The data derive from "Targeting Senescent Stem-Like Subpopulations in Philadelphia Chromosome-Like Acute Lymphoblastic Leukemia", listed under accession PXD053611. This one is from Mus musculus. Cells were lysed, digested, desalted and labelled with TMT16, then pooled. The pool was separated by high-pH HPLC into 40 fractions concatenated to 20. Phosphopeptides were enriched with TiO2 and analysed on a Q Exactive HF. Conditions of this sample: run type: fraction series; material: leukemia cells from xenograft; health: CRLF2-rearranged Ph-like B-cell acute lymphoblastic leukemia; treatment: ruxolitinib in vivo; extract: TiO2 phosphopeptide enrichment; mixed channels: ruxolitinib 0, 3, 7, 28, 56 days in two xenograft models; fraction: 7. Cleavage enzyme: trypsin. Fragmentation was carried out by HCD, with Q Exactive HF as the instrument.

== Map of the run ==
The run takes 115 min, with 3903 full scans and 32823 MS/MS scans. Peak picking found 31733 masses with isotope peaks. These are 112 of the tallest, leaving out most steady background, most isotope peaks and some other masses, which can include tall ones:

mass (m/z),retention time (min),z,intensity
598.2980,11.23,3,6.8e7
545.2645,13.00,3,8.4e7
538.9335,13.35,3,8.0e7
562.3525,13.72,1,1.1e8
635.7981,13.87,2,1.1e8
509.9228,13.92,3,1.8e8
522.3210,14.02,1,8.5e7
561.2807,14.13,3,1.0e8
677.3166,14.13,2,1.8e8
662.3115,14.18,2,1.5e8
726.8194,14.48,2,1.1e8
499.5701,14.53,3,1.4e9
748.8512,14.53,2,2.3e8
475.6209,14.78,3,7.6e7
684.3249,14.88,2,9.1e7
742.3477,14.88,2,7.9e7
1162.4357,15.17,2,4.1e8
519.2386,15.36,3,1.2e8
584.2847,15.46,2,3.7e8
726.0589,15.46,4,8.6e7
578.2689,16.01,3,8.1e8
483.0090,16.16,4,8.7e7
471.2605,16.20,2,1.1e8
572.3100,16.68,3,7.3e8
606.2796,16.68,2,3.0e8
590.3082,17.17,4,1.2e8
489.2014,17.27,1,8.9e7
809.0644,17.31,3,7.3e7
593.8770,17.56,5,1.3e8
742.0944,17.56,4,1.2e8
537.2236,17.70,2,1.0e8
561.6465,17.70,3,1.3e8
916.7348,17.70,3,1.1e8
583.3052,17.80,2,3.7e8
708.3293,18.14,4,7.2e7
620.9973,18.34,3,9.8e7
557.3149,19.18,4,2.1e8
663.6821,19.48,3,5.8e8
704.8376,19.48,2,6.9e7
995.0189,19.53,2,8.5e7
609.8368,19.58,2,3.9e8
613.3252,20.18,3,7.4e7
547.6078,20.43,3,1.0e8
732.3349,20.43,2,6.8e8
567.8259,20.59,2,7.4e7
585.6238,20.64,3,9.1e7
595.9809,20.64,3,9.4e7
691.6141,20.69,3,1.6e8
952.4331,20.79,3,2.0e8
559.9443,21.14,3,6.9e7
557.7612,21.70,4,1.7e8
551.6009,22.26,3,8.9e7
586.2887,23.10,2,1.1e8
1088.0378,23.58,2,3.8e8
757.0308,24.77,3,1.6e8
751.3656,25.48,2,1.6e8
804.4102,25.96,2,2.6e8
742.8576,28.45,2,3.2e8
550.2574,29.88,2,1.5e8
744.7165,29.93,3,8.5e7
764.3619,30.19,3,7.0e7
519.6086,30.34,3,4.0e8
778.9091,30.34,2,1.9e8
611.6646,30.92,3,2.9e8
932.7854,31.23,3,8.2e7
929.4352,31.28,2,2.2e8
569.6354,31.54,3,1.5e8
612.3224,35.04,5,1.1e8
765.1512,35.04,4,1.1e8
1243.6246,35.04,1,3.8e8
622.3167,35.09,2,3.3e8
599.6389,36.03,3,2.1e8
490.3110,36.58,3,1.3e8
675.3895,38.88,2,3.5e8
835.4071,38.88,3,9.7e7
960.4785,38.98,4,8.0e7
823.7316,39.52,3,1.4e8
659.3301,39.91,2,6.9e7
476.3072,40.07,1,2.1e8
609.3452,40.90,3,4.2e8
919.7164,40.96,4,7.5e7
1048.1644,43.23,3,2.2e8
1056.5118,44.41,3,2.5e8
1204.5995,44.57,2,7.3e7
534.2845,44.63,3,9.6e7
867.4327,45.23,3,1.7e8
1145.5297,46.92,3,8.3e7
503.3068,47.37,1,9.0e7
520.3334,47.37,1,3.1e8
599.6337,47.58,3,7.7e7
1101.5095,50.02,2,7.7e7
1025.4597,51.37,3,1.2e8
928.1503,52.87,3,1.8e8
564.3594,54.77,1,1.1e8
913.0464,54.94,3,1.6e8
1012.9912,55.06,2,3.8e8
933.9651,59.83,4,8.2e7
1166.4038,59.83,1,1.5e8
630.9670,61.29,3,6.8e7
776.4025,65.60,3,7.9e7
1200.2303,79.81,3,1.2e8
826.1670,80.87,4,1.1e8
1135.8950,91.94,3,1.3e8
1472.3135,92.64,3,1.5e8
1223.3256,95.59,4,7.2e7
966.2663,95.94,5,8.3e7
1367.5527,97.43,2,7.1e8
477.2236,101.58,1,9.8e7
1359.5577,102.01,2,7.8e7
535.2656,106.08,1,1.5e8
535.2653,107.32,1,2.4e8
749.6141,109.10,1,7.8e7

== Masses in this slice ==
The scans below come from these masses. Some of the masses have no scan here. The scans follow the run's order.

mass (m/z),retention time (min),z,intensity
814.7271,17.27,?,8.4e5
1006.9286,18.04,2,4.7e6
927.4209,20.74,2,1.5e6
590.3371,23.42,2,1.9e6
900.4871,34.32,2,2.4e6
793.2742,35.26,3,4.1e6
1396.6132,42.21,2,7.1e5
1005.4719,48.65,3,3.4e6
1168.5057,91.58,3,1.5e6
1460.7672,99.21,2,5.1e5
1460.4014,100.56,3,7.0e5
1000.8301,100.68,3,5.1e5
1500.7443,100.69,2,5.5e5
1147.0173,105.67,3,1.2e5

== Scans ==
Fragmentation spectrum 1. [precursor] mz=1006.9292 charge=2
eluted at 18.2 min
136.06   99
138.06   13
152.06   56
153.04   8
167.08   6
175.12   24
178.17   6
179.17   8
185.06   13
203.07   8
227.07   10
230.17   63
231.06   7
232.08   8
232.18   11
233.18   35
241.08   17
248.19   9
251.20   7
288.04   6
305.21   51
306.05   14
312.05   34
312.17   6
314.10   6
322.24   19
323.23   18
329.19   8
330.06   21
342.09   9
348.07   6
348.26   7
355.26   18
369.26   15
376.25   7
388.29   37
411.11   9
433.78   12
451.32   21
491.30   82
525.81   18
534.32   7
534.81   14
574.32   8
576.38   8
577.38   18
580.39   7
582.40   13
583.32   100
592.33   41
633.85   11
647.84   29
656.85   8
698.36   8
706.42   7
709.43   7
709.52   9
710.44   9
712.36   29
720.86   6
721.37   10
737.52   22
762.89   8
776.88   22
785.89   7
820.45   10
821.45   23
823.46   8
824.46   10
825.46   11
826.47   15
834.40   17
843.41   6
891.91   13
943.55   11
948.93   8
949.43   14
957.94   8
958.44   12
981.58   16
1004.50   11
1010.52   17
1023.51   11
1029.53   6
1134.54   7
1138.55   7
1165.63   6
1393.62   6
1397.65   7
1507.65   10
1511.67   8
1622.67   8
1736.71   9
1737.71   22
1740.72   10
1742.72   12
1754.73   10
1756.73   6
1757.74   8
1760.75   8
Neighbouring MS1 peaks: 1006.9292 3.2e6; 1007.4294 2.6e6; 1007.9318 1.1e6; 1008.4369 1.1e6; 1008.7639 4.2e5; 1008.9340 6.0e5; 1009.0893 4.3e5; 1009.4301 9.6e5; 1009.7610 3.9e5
Explained peaks: no ion series assigned
Peptide: not identified

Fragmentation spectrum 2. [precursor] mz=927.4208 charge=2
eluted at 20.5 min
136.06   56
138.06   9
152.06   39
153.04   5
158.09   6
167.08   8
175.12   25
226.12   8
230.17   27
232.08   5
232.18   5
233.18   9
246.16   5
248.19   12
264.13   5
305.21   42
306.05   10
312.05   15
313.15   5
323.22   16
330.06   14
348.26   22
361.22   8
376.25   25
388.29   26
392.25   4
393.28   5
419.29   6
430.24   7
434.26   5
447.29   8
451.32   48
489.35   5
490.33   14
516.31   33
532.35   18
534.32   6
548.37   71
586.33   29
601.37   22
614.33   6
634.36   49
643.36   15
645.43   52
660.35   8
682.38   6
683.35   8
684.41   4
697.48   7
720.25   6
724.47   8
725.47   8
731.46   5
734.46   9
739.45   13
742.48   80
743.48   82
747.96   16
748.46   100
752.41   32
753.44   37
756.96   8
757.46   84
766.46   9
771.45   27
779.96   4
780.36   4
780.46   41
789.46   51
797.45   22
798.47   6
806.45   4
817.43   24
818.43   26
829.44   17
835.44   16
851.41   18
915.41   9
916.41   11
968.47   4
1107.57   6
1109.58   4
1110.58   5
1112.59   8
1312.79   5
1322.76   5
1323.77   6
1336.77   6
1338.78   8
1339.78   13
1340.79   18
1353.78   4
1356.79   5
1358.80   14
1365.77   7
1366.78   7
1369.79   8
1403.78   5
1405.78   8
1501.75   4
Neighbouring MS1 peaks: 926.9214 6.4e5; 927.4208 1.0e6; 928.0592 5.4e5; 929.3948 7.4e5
Explained peaks: no ion series assigned
Peptide: unknown

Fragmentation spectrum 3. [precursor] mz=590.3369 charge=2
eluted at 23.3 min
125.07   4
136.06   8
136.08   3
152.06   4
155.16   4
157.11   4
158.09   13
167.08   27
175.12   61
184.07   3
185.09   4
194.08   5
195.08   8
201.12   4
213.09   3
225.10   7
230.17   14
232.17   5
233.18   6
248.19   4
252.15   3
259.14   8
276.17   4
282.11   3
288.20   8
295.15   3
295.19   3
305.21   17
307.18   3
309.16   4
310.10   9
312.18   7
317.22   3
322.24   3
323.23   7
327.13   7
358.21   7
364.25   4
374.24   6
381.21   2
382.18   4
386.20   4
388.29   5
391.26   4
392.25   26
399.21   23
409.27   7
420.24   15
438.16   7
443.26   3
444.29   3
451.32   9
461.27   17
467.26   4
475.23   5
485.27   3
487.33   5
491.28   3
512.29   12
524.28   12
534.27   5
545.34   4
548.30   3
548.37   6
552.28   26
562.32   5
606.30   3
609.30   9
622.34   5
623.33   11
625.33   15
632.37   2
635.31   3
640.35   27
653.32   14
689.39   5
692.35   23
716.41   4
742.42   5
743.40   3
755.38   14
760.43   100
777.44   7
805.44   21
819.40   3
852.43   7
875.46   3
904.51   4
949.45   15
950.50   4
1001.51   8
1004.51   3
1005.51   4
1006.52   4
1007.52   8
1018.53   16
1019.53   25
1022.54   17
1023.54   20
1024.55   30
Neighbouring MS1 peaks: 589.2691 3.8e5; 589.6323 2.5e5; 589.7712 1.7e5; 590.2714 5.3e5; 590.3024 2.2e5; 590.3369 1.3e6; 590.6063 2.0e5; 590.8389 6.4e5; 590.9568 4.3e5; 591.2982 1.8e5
Explained peaks:
| m/z | ion |
|---|---|
| 175.12 | y1 |
| 444.29 | y4 |
| 545.34 | y5 |
| 689.39 | y7 |
| 760.43 | y8 |
| 420.24 | b1 |
| 491.28 | b2 |
| 157.11 | y1-H2O |
| 158.09 | y1-NH3 |
| 742.42 | y8-H2O |
| 743.40 | y8-NH3 |
| 392.25 | a1 |
| 305.21 | cleaved tag |
Peptide: [TMTpro]-DASGTLVGR
Confidence: 0.50
Also possible: [TMTpro]-DSAVQSLR, probability 0.05

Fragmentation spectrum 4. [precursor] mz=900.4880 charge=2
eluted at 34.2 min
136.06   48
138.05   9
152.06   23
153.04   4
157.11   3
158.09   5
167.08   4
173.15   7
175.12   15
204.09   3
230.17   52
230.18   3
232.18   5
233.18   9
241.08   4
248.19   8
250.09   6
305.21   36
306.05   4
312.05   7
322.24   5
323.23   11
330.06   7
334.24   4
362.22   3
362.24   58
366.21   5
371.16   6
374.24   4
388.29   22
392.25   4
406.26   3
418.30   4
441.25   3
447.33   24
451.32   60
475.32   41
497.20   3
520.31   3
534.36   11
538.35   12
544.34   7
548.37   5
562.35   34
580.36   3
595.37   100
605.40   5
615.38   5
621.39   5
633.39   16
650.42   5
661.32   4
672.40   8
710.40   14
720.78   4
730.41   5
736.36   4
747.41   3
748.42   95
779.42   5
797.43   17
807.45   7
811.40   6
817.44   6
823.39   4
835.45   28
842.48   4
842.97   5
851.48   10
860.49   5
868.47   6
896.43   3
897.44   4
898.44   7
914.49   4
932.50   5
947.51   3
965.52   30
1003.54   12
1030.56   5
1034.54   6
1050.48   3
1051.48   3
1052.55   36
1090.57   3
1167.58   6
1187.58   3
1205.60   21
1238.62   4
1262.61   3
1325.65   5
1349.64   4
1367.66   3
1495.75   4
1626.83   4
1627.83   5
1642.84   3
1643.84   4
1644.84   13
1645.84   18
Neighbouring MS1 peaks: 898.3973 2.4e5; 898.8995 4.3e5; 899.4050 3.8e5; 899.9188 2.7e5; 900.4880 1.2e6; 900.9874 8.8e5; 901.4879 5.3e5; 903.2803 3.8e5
Explained peaks:
| m/z | ion |
|---|---|
| 451.32 | y1 |
| 538.35 | y2 |
| 595.37 | y3 |
| 710.40 | y4 |
| 797.43 | y5 |
| 868.47 | y6 |
| 965.52 | y7 |
| 1052.55 | y8 |
| 1167.58 | y9 |
| 1238.62 | y10 |
| 1325.65 | y11 |
| 362.24 | b1 |
| 475.32 | b2 |
| 562.35 | b3 |
| 633.39 | b4 |
| 748.42 | b5 |
| 835.45 | b6 |
| 932.50 | b7 |
| 1003.54 | b8 |
| 1090.57 | b9 |
| 1205.60 | b10 |
| 1262.61 | b11 |
| 1349.64 | b12 |
| 779.42 | y5-H2O |
| 947.51 | y7-H2O |
| 1034.54 | y8-H2O |
| 544.34 | b3-H2O |
| 615.38 | b4-H2O |
| 730.41 | b5-H2O |
| 817.44 | b6-H2O |
| 914.49 | b7-H2O |
| 1187.58 | b10-H2O |
| 334.24 | a1 |
| 447.33 | a2 |
| 534.36 | a3 |
| 605.40 | a4 |
| 807.45 | a6 |
| 371.16 | ADSP internal |
| 305.21 | cleaved tag |
Peptide: [TMTpro]-GLSADSPASDGSK[TMTpro]
Confidence: 0.99
Also possible: none found

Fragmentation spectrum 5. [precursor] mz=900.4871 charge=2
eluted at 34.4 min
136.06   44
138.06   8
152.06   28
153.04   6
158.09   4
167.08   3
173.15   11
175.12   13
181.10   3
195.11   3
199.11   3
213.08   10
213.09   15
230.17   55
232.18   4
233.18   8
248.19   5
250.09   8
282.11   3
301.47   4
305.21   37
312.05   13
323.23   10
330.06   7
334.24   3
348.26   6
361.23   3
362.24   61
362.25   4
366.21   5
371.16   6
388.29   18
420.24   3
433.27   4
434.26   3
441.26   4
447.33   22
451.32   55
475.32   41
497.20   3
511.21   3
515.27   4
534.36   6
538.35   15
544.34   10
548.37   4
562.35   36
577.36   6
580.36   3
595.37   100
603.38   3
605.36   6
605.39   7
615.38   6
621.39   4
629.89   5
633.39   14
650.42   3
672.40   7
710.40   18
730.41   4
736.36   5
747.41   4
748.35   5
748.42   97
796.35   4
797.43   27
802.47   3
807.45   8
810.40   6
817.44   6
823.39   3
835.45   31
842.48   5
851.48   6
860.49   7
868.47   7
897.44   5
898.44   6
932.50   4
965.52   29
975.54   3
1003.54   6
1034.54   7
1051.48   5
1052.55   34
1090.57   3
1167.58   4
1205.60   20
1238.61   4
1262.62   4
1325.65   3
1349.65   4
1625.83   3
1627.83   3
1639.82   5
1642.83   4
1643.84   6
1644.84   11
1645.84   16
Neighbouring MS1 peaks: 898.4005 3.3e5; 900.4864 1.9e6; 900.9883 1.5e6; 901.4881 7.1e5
Same precursor as scan 4 and at about the same time. Shared peaks include that scan's y4, y5, y6, y7, y8, y9, y10 and y11.
Explained peaks:
| m/z | ion |
|---|---|
| 451.32 | y1 |
| 538.35 | y2 |
| 595.37 | y3 |
| 710.40 | y4 |
| 797.43 | y5 |
| 868.47 | y6 |
| 965.52 | y7 |
| 1052.55 | y8 |
| 1167.58 | y9 |
| 1238.61 | y10 |
| 1325.65 | y11 |
| 362.24 | b1 |
| 475.32 | b2 |
| 562.35 | b3 |
| 633.39 | b4 |
| 748.42 | b5 |
| 835.45 | b6 |
| 932.50 | b7 |
| 1003.54 | b8 |
| 1090.57 | b9 |
| 1205.60 | b10 |
| 1262.62 | b11 |
| 1349.65 | b12 |
| 577.36 | y3-H2O |
| 1034.54 | y8-H2O |
| 544.34 | b3-H2O |
| 615.38 | b4-H2O |
| 730.41 | b5-H2O |
| 817.44 | b6-H2O |
| 334.24 | a1 |
| 447.33 | a2 |
| 534.36 | a3 |
| 605.39 | a4 |
| 807.45 | a6 |
| 975.54 | a8 |
| 371.16 | ADSP internal |
| 305.21 | cleaved tag |
Peptide: [TMTpro]-GLSADSPASDGSK[TMTpro]
Confidence: 0.99
Also possible: none found

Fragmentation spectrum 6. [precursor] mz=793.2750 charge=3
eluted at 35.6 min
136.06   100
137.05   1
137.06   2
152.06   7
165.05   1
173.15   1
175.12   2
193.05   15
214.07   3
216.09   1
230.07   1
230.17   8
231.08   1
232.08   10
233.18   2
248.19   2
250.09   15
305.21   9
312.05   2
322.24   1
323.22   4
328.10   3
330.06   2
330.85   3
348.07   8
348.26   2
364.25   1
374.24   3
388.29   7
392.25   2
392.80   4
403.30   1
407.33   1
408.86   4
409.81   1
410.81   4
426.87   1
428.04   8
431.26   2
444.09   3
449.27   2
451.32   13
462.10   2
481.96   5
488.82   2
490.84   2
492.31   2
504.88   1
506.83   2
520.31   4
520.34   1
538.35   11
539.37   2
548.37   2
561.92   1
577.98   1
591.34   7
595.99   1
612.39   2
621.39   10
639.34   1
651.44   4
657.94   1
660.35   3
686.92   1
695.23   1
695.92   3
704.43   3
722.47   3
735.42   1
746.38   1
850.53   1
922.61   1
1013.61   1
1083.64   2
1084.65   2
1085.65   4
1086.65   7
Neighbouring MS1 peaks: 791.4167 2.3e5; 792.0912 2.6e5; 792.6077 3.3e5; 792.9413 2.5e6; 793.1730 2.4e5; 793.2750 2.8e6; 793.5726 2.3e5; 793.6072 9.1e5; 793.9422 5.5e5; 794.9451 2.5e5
Explained peaks: no ion series assigned
Peptide: none found

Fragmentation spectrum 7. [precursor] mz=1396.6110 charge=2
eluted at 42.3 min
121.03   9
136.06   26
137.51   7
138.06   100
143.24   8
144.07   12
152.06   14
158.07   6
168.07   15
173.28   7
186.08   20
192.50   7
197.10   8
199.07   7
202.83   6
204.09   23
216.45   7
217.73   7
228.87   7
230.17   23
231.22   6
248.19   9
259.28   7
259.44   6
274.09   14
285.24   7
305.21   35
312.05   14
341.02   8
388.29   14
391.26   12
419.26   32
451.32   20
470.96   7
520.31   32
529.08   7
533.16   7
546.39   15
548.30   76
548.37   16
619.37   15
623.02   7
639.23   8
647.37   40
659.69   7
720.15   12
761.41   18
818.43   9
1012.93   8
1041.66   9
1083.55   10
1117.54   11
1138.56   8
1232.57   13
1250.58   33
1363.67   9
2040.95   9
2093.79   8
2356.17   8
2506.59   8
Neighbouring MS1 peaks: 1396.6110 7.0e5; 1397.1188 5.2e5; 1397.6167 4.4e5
Explained peaks:
| m/z | ion |
|---|---|
| 419.26 | b1 |
| 548.30 | b2 |
| 647.37 | b3 |
| 761.41 | b4 |
| 818.43 | b5 |
| 1250.58 | b9 |
| 1363.67 | b10 |
| 1117.54 | b8-H2O |
| 1232.57 | b9-H2O |
| 1083.55 | b15-H3PO4++ |
| 391.26 | a1 |
| 520.31 | a2 |
| 619.37 | a3 |
| 305.21 | cleaved tag |
Peptide: [TMTpro]-NEVNGTSEDIK[TMTpro]S[Phospho]EGDTQS[Phospho]N
Confidence: 0.65
Also possible: [TMTpro]-NEVNGTSEDIK[TMTpro]S[Phospho]EGDT[Phospho]QSN, probability 0.15; [TMTpro]-NEVNGTSEDIK[TMTpro]SEGDT[Phospho]QS[Phospho]N, probability 0.05

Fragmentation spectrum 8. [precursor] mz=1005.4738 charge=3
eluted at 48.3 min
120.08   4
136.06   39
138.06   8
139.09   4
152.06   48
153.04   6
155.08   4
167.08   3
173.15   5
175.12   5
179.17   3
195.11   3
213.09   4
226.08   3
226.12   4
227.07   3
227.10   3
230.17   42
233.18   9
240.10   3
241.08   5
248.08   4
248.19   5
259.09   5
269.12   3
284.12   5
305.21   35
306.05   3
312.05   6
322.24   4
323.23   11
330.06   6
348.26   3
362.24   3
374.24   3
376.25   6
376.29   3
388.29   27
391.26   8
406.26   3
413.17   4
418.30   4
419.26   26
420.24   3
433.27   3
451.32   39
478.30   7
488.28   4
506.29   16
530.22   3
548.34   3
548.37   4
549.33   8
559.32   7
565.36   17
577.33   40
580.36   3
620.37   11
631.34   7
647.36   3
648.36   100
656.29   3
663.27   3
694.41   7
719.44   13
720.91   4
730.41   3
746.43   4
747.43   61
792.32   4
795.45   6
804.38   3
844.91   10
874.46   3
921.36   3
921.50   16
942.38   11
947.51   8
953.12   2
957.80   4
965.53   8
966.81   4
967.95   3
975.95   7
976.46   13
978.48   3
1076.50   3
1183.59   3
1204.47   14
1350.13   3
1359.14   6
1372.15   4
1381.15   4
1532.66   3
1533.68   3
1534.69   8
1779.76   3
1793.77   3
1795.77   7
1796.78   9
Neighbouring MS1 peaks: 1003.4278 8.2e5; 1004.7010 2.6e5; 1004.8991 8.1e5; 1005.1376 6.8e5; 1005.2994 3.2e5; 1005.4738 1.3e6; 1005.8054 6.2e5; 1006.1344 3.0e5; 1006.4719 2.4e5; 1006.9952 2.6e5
Explained peaks:
| m/z | ion |
|---|---|
| 451.32 | y1 |
| 565.36 | y2 |
| 694.41 | y3 |
| 795.45 | y4 |
| 419.26 | b1 |
| 506.29 | b2 |
| 577.33 | b3 |
| 648.36 | b4 |
| 747.43 | b5 |
| 844.91 | b13++ |
| 975.95 | b15++ |
| 548.34 | y2-NH3 |
| 965.53 | y6-H3PO4 |
| 488.28 | b2-H2O |
| 559.32 | b3-H2O |
| 631.34 | b4-NH3 |
| 730.41 | b5-NH3 |
| 391.26 | a1 |
| 478.30 | a2 |
| 549.33 | a3 |
| 620.37 | a4 |
| 719.44 | a5 |
| 155.08 | PG internal |
| 241.08 | EE-H2O internal |
| 259.09 | EE internal |
| 284.12 | PGE internal |
| 413.17 | PGEE internal |
| 530.22 | ERED internal |
| 120.08 | imm(F) |
| 305.21 | cleaved tag |
| 976.46 | b15++ isotope |
Peptide: [TMTpro]-NSAAVPGEEEREDFDTS[Phospho]TENK[TMTpro] selected as M+1
Confidence: 0.70
Also possible: [TMTpro]-NSAAVPGEEEREDFDT[Phospho]STENK[TMTpro] selected as M+1, probability 0.30

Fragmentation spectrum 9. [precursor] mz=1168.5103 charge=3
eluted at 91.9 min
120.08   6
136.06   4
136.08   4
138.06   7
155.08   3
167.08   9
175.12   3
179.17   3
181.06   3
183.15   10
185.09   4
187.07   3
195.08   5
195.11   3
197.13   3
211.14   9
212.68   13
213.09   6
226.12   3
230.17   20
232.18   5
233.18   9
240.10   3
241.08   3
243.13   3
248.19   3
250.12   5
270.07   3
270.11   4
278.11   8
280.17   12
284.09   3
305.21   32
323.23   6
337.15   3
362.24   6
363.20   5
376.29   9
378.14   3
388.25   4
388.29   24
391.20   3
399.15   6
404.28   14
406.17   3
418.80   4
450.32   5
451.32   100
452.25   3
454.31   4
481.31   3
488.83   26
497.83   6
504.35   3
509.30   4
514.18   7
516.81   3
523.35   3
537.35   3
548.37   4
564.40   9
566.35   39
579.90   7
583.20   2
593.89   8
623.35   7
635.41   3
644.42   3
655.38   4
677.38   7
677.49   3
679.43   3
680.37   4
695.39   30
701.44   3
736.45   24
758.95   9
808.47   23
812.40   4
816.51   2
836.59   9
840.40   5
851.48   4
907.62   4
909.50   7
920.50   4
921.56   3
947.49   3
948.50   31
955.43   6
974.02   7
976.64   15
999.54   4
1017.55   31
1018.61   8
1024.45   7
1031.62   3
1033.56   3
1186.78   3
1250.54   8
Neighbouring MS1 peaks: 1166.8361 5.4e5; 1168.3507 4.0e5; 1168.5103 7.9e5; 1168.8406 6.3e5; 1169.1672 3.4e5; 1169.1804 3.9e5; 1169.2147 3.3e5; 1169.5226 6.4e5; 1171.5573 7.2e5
Explained peaks:
| m/z | ion |
|---|---|
| 451.32 | y1 |
| 566.35 | y2 |
| 695.39 | y3 |
| 808.47 | y4 |
| 921.56 | y5 |
| 1018.61 | y6 |
| 362.24 | b1 |
| 509.30 | b2 |
| 623.35 | b3 |
| 680.37 | b4 |
| 840.40 | b5 |
| 955.43 | b6 |
| 677.38 | y3-H2O |
| 1024.45 | b7-H3PO4 |
| 1250.54 | b9-H3PO4 |
| 481.31 | a2 |
| 812.40 | a5 |
| 270.11 | PDG internal |
| 378.14 | S[Phospho]PL internal |
| 399.15 | EPDG internal |
| 514.18 | PDGED internal |
| 120.08 | imm(F) |
| 305.21 | cleaved tag |
Peptide: [TMTpro]-GFNGC[Carbamidomethyl]DS[Phospho]PEPDGEDSLEQS[Phospho]PLLEDK[TMTpro]
Confidence: 0.85
Also possible: [TMTpro]-GFNGC[Carbamidomethyl]DS[Phospho]PEPDGEDS[Phospho]LEQSPLLEDK[TMTpro], probability 0.10

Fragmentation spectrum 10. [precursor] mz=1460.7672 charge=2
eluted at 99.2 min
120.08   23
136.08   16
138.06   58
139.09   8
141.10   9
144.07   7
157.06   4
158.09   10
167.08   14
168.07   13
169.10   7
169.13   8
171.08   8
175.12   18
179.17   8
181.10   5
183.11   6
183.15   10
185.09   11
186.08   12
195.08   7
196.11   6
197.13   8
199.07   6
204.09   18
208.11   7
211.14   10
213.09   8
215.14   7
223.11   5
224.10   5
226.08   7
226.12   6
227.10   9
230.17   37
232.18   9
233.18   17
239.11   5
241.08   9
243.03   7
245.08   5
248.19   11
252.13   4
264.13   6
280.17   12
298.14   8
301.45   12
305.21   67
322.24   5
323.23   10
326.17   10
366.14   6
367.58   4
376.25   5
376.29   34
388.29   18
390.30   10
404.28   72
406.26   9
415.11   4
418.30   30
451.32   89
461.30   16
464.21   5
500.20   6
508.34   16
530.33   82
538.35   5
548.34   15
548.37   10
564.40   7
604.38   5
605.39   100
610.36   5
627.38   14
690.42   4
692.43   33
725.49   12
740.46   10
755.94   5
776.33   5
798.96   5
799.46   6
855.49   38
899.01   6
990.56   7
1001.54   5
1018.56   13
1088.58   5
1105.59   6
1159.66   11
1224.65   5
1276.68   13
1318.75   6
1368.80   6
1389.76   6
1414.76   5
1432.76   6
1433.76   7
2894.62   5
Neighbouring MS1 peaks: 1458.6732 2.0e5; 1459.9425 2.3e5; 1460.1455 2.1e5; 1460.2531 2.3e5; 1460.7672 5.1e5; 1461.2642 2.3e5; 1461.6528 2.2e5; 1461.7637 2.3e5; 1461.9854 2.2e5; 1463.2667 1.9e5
Explained peaks:
| m/z | ion |
|---|---|
| 451.32 | y1 |
| 508.34 | y2 |
| 605.39 | y3 |
| 692.43 | y4 |
| 1276.68 | y10 |
| 1389.76 | y11 |
| 404.28 | b1 |
| 461.30 | b2 |
| 530.33 | b3-H3PO4 |
| 627.38 | b4-H3PO4 |
| 740.46 | b5-H3PO4 |
| 855.49 | b6-H3PO4 |
| 1018.56 | b7-H3PO4 |
| 1105.59 | b8-H3PO4 |
| 1432.76 | b11-H3PO4 |
| 376.29 | a1 |
| 167.08 | PS-H2O internal |
| 183.15 | PL-CO internal |
| 185.09 | PS internal |
| 211.14 | PL internal |
| 326.17 | PLD internal |
| 136.08 | imm(Y) |
| 305.21 | cleaved tag |
| 1433.76 | b11-H3PO4 isotope |
Peptide: [TMTpro]-VGS[Phospho]PLDYSLVDLPSTNGQSPGK[TMTpro] selected as M+1
Confidence: 0.90
Also possible: none found

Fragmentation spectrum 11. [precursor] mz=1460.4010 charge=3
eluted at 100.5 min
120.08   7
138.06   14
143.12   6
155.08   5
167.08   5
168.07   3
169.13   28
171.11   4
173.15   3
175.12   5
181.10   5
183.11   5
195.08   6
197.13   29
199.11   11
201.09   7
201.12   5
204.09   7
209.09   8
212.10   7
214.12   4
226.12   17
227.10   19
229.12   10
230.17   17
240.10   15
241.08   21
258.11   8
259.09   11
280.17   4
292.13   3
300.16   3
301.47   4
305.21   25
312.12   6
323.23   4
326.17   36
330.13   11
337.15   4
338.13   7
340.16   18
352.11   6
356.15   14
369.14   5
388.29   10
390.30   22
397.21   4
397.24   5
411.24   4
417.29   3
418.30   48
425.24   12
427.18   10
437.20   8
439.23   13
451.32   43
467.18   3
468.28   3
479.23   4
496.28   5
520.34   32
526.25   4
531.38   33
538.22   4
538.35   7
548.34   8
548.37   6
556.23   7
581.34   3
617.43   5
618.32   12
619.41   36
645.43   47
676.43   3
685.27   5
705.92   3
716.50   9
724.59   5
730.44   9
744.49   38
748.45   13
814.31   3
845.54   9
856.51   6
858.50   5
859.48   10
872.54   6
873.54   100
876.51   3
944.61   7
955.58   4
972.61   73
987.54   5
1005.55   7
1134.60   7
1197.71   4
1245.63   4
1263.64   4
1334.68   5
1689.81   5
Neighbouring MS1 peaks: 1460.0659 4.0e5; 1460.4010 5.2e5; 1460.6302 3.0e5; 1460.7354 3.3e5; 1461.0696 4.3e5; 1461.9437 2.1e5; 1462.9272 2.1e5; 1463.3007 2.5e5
Explained peaks:
| m/z | ion |
|---|---|
| 451.32 | y1 |
| 618.32 | y2 |
| 418.30 | b1 |
| 531.38 | b2 |
| 645.43 | b3 |
| 744.49 | b4 |
| 873.54 | b5 |
| 972.61 | b6 |
| 1197.71 | b8 |
| 520.34 | y2-H3PO4 |
| 619.41 | y3-H3PO4 |
| 748.45 | y4-H3PO4 |
| 876.51 | y5-H3PO4 |
| 1005.55 | y6-H3PO4 |
| 1134.60 | y7-H3PO4 |
| 1263.64 | y8-H3PO4 |
| 1334.68 | y9-H3PO4 |
| 1689.81 | y12-H3PO4 |
| 856.51 | b5-NH3 |
| 955.58 | b6-NH3 |
| 390.30 | a1 |
| 617.43 | a3 |
| 716.50 | a4 |
| 845.54 | a5 |
| 944.61 | a6 |
| 143.12 | GL-CO internal |
| 169.13 | VP-CO internal |
| 171.11 | GL internal |
| 197.13 | VP internal |
| 199.11 | EP-CO internal |
| 201.09 | AE internal |
| 201.12 | VE-CO internal |
| 209.09 | EP-H2O internal |
| 214.12 | NV internal |
| 226.12 | PQ internal |
| 227.10 | EP internal |
| 229.12 | VE internal |
| 240.10 | EQ-H2O internal |
| 241.08 | EE-H2O internal |
| 258.11 | EQ internal |
| 259.09 | EE internal |
| 300.16 | GLE internal |
| 312.12 | EEA-H2O internal |
| 326.17 | EVP internal |
| 330.13 | EEA internal |
| 338.13 | EPE-H2O internal |
| 340.16 | PQN internal |
| 356.15 | EPE internal |
| 397.21 | VAEP internal |
| 425.24 | VEVP internal |
| 427.18 | AEPE internal |
| 439.23 | VPQN internal |
| 496.28 | PVEVA internal |
| 556.23 | PEEAE internal |
| 685.27 | PEEAEE internal |
| 305.21 | cleaved tag |
Peptide: [TMTpro]-LLNVEVPQNVGLEQEPVEVAEPEEAEEEQEVS[Phospho]K[TMTpro] selected as M+1
Confidence: 0.98
Also possible: none found

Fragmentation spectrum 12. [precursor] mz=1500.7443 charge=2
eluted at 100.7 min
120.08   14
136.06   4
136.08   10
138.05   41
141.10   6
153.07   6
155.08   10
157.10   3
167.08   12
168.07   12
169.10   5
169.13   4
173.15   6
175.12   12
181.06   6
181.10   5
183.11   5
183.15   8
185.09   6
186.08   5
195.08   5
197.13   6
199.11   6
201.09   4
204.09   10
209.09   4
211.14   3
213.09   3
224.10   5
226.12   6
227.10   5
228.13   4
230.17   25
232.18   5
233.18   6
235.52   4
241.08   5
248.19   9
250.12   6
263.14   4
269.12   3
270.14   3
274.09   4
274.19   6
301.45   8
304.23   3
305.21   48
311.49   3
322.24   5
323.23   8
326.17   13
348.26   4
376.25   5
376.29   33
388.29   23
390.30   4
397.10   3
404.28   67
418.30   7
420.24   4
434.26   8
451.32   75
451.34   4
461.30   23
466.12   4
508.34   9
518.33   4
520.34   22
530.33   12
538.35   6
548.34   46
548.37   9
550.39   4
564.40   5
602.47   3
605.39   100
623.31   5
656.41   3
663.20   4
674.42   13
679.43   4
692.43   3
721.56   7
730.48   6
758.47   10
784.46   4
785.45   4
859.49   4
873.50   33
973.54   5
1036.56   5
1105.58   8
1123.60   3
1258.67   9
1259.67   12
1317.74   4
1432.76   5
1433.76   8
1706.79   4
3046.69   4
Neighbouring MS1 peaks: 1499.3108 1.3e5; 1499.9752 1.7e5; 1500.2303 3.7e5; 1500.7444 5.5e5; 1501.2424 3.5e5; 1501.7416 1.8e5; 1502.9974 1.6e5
Explained peaks:
| m/z | ion |
|---|---|
| 451.32 | y1 |
| 508.34 | y2 |
| 605.39 | y3 |
| 404.28 | b1 |
| 461.30 | b2 |
| 548.34 | b3 |
| 758.47 | b5 |
| 873.50 | b6 |
| 1036.56 | b7 |
| 674.42 | y4-H3PO4 |
| 859.49 | y6-H3PO4 |
| 973.54 | y7-H3PO4 |
| 1258.67 | y10-H3PO4 |
| 530.33 | b3-H2O |
| 1105.58 | b8-H3PO4 |
| 1317.74 | b10-H3PO4 |
| 1432.76 | b11-H3PO4 |
| 376.29 | a1 |
| 520.34 | a3 |
| 730.48 | a5 |
| 155.08 | PG internal |
| 157.10 | SP-CO internal |
| 167.08 | SP-H2O internal |
| 183.15 | PL-CO internal |
| 185.09 | SP internal |
| 211.14 | PL internal |
| 326.17 | PLD internal |
| 136.08 | imm(Y) |
| 305.21 | cleaved tag |
| 1259.67 | y10-H3PO4 isotope |
| 1433.76 | b11-H3PO4 isotope |
Peptide: [TMTpro]-VGSPLDYS[Phospho]LVDLPSTNGQS[Phospho]PGK[TMTpro] selected as M+1
Confidence: 0.95
Also possible: none found

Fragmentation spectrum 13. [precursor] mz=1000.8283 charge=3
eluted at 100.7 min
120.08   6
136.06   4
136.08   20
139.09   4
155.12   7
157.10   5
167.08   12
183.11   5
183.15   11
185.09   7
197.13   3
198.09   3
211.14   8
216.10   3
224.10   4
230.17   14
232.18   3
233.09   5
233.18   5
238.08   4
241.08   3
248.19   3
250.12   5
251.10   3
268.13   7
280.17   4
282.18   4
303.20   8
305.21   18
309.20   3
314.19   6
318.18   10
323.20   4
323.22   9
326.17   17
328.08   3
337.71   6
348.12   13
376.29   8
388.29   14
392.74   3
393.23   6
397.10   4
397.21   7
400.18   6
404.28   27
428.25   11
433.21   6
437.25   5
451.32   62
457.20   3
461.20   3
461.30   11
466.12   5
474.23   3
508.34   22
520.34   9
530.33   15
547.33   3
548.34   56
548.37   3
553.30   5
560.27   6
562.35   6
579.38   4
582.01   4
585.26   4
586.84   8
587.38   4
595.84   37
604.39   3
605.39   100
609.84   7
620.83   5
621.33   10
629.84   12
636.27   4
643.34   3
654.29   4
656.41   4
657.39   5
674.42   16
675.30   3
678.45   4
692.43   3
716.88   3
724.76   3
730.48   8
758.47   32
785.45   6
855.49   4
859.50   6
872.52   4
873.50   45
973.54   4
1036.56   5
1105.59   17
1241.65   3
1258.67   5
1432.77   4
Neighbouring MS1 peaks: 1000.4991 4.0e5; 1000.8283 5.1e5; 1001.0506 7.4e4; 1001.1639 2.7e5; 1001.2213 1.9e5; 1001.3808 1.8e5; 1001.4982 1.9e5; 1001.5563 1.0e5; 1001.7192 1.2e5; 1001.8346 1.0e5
Explained peaks:
| m/z | ion |
|---|---|
| 451.32 | y1 |
| 508.34 | y2 |
| 605.39 | y3 |
| 303.20 | y3++ |
| 404.28 | b1 |
| 461.30 | b2 |
| 548.34 | b3 |
| 758.47 | b5 |
| 873.50 | b6 |
| 1036.56 | b7 |
| 587.38 | y3-H2O |
| 674.42 | y4-H3PO4 |
| 337.71 | y4-H3PO4++ |
| 859.50 | y6-H3PO4 |
| 973.54 | y7-H3PO4 |
| 1258.67 | y10-H3PO4 |
| 629.84 | y10-H3PO4++ |
| 530.33 | b3-H2O |
| 855.49 | b6-H2O |
| 1105.59 | b8-H3PO4 |
| 1432.77 | b11-H3PO4 |
| 376.29 | a1 |
| 520.34 | a3 |
| 730.48 | a5 |
| 157.10 | SP-CO internal |
| 167.08 | SP-H2O internal |
| 183.15 | PL-CO internal |
| 185.09 | SP internal |
| 198.09 | TN-H2O internal |
| 211.14 | PL internal |
| 216.10 | TN internal |
| 326.17 | PLD internal |
| 400.18 | PSTN internal |
| 457.20 | PSTNG internal |
| 585.26 | PSTNGQ internal |
| 136.08 | imm(Y) |
| 305.21 | cleaved tag |
Peptide: [TMTpro]-VGSPLDYS[Phospho]LVDLPSTNGQS[Phospho]PGK[TMTpro] selected as M+1
Confidence: 0.99
Also possible: none found

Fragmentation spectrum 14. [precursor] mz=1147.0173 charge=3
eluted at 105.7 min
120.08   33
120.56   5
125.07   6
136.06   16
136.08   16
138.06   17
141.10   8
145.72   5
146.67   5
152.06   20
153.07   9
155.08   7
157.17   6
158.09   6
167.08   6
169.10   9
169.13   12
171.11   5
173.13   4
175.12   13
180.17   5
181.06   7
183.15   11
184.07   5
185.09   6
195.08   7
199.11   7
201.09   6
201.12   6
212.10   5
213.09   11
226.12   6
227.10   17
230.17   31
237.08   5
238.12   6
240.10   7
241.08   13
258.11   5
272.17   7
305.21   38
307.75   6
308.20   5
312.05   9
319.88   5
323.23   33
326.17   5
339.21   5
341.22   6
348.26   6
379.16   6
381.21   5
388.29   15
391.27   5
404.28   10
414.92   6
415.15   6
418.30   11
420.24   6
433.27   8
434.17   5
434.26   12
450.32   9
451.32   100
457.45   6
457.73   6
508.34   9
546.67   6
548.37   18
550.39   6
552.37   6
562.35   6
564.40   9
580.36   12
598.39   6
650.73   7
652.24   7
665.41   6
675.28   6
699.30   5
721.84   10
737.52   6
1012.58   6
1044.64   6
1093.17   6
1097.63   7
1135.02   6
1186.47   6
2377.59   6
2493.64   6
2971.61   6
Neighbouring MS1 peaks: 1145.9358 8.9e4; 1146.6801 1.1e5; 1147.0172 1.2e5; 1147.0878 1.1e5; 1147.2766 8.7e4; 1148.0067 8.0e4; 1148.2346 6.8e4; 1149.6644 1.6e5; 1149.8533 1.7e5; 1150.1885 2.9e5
Explained peaks: no ion series assigned
Peptide: no reliable match

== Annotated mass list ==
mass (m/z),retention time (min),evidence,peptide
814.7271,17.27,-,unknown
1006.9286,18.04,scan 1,unknown
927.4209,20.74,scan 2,unknown
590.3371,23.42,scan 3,[TMTpro]-DASGTLVGR (only a guess)
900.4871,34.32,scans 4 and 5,[TMTpro]-GLSADSPASDGSK[TMTpro]
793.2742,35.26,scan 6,unknown
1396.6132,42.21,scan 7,[TMTpro]-NEVNGTSEDIK[TMTpro]S[Phospho]EGDTQS[Phospho]N (site uncertain)
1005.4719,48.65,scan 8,[TMTpro]-NSAAVPGEEEREDFDTS[Phospho]TENK[TMTpro] selected as M+1 (site uncertain)
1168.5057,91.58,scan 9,[TMTpro]-GFNGC[Carbamidomethyl]DS[Phospho]PEPDGEDSLEQS[Phospho]PLLEDK[TMTpro] (site uncertain)
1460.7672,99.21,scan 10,[TMTpro]-VGS[Phospho]PLDYSLVDLPSTNGQSPGK[TMTpro] selected as M+1
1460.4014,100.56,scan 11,[TMTpro]-LLNVEVPQNVGLEQEPVEVAEPEEAEEEQEVS[Phospho]K[TMTpro] selected as M+1
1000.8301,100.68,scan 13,[TMTpro]-VGSPLDYS[Phospho]LVDLPSTNGQS[Phospho]PGK[TMTpro] selected as M+1
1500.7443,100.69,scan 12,[TMTpro]-VGSPLDYS[Phospho]LVDLPSTNGQS[Phospho]PGK[TMTpro] selected as M+1
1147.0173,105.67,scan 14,unknown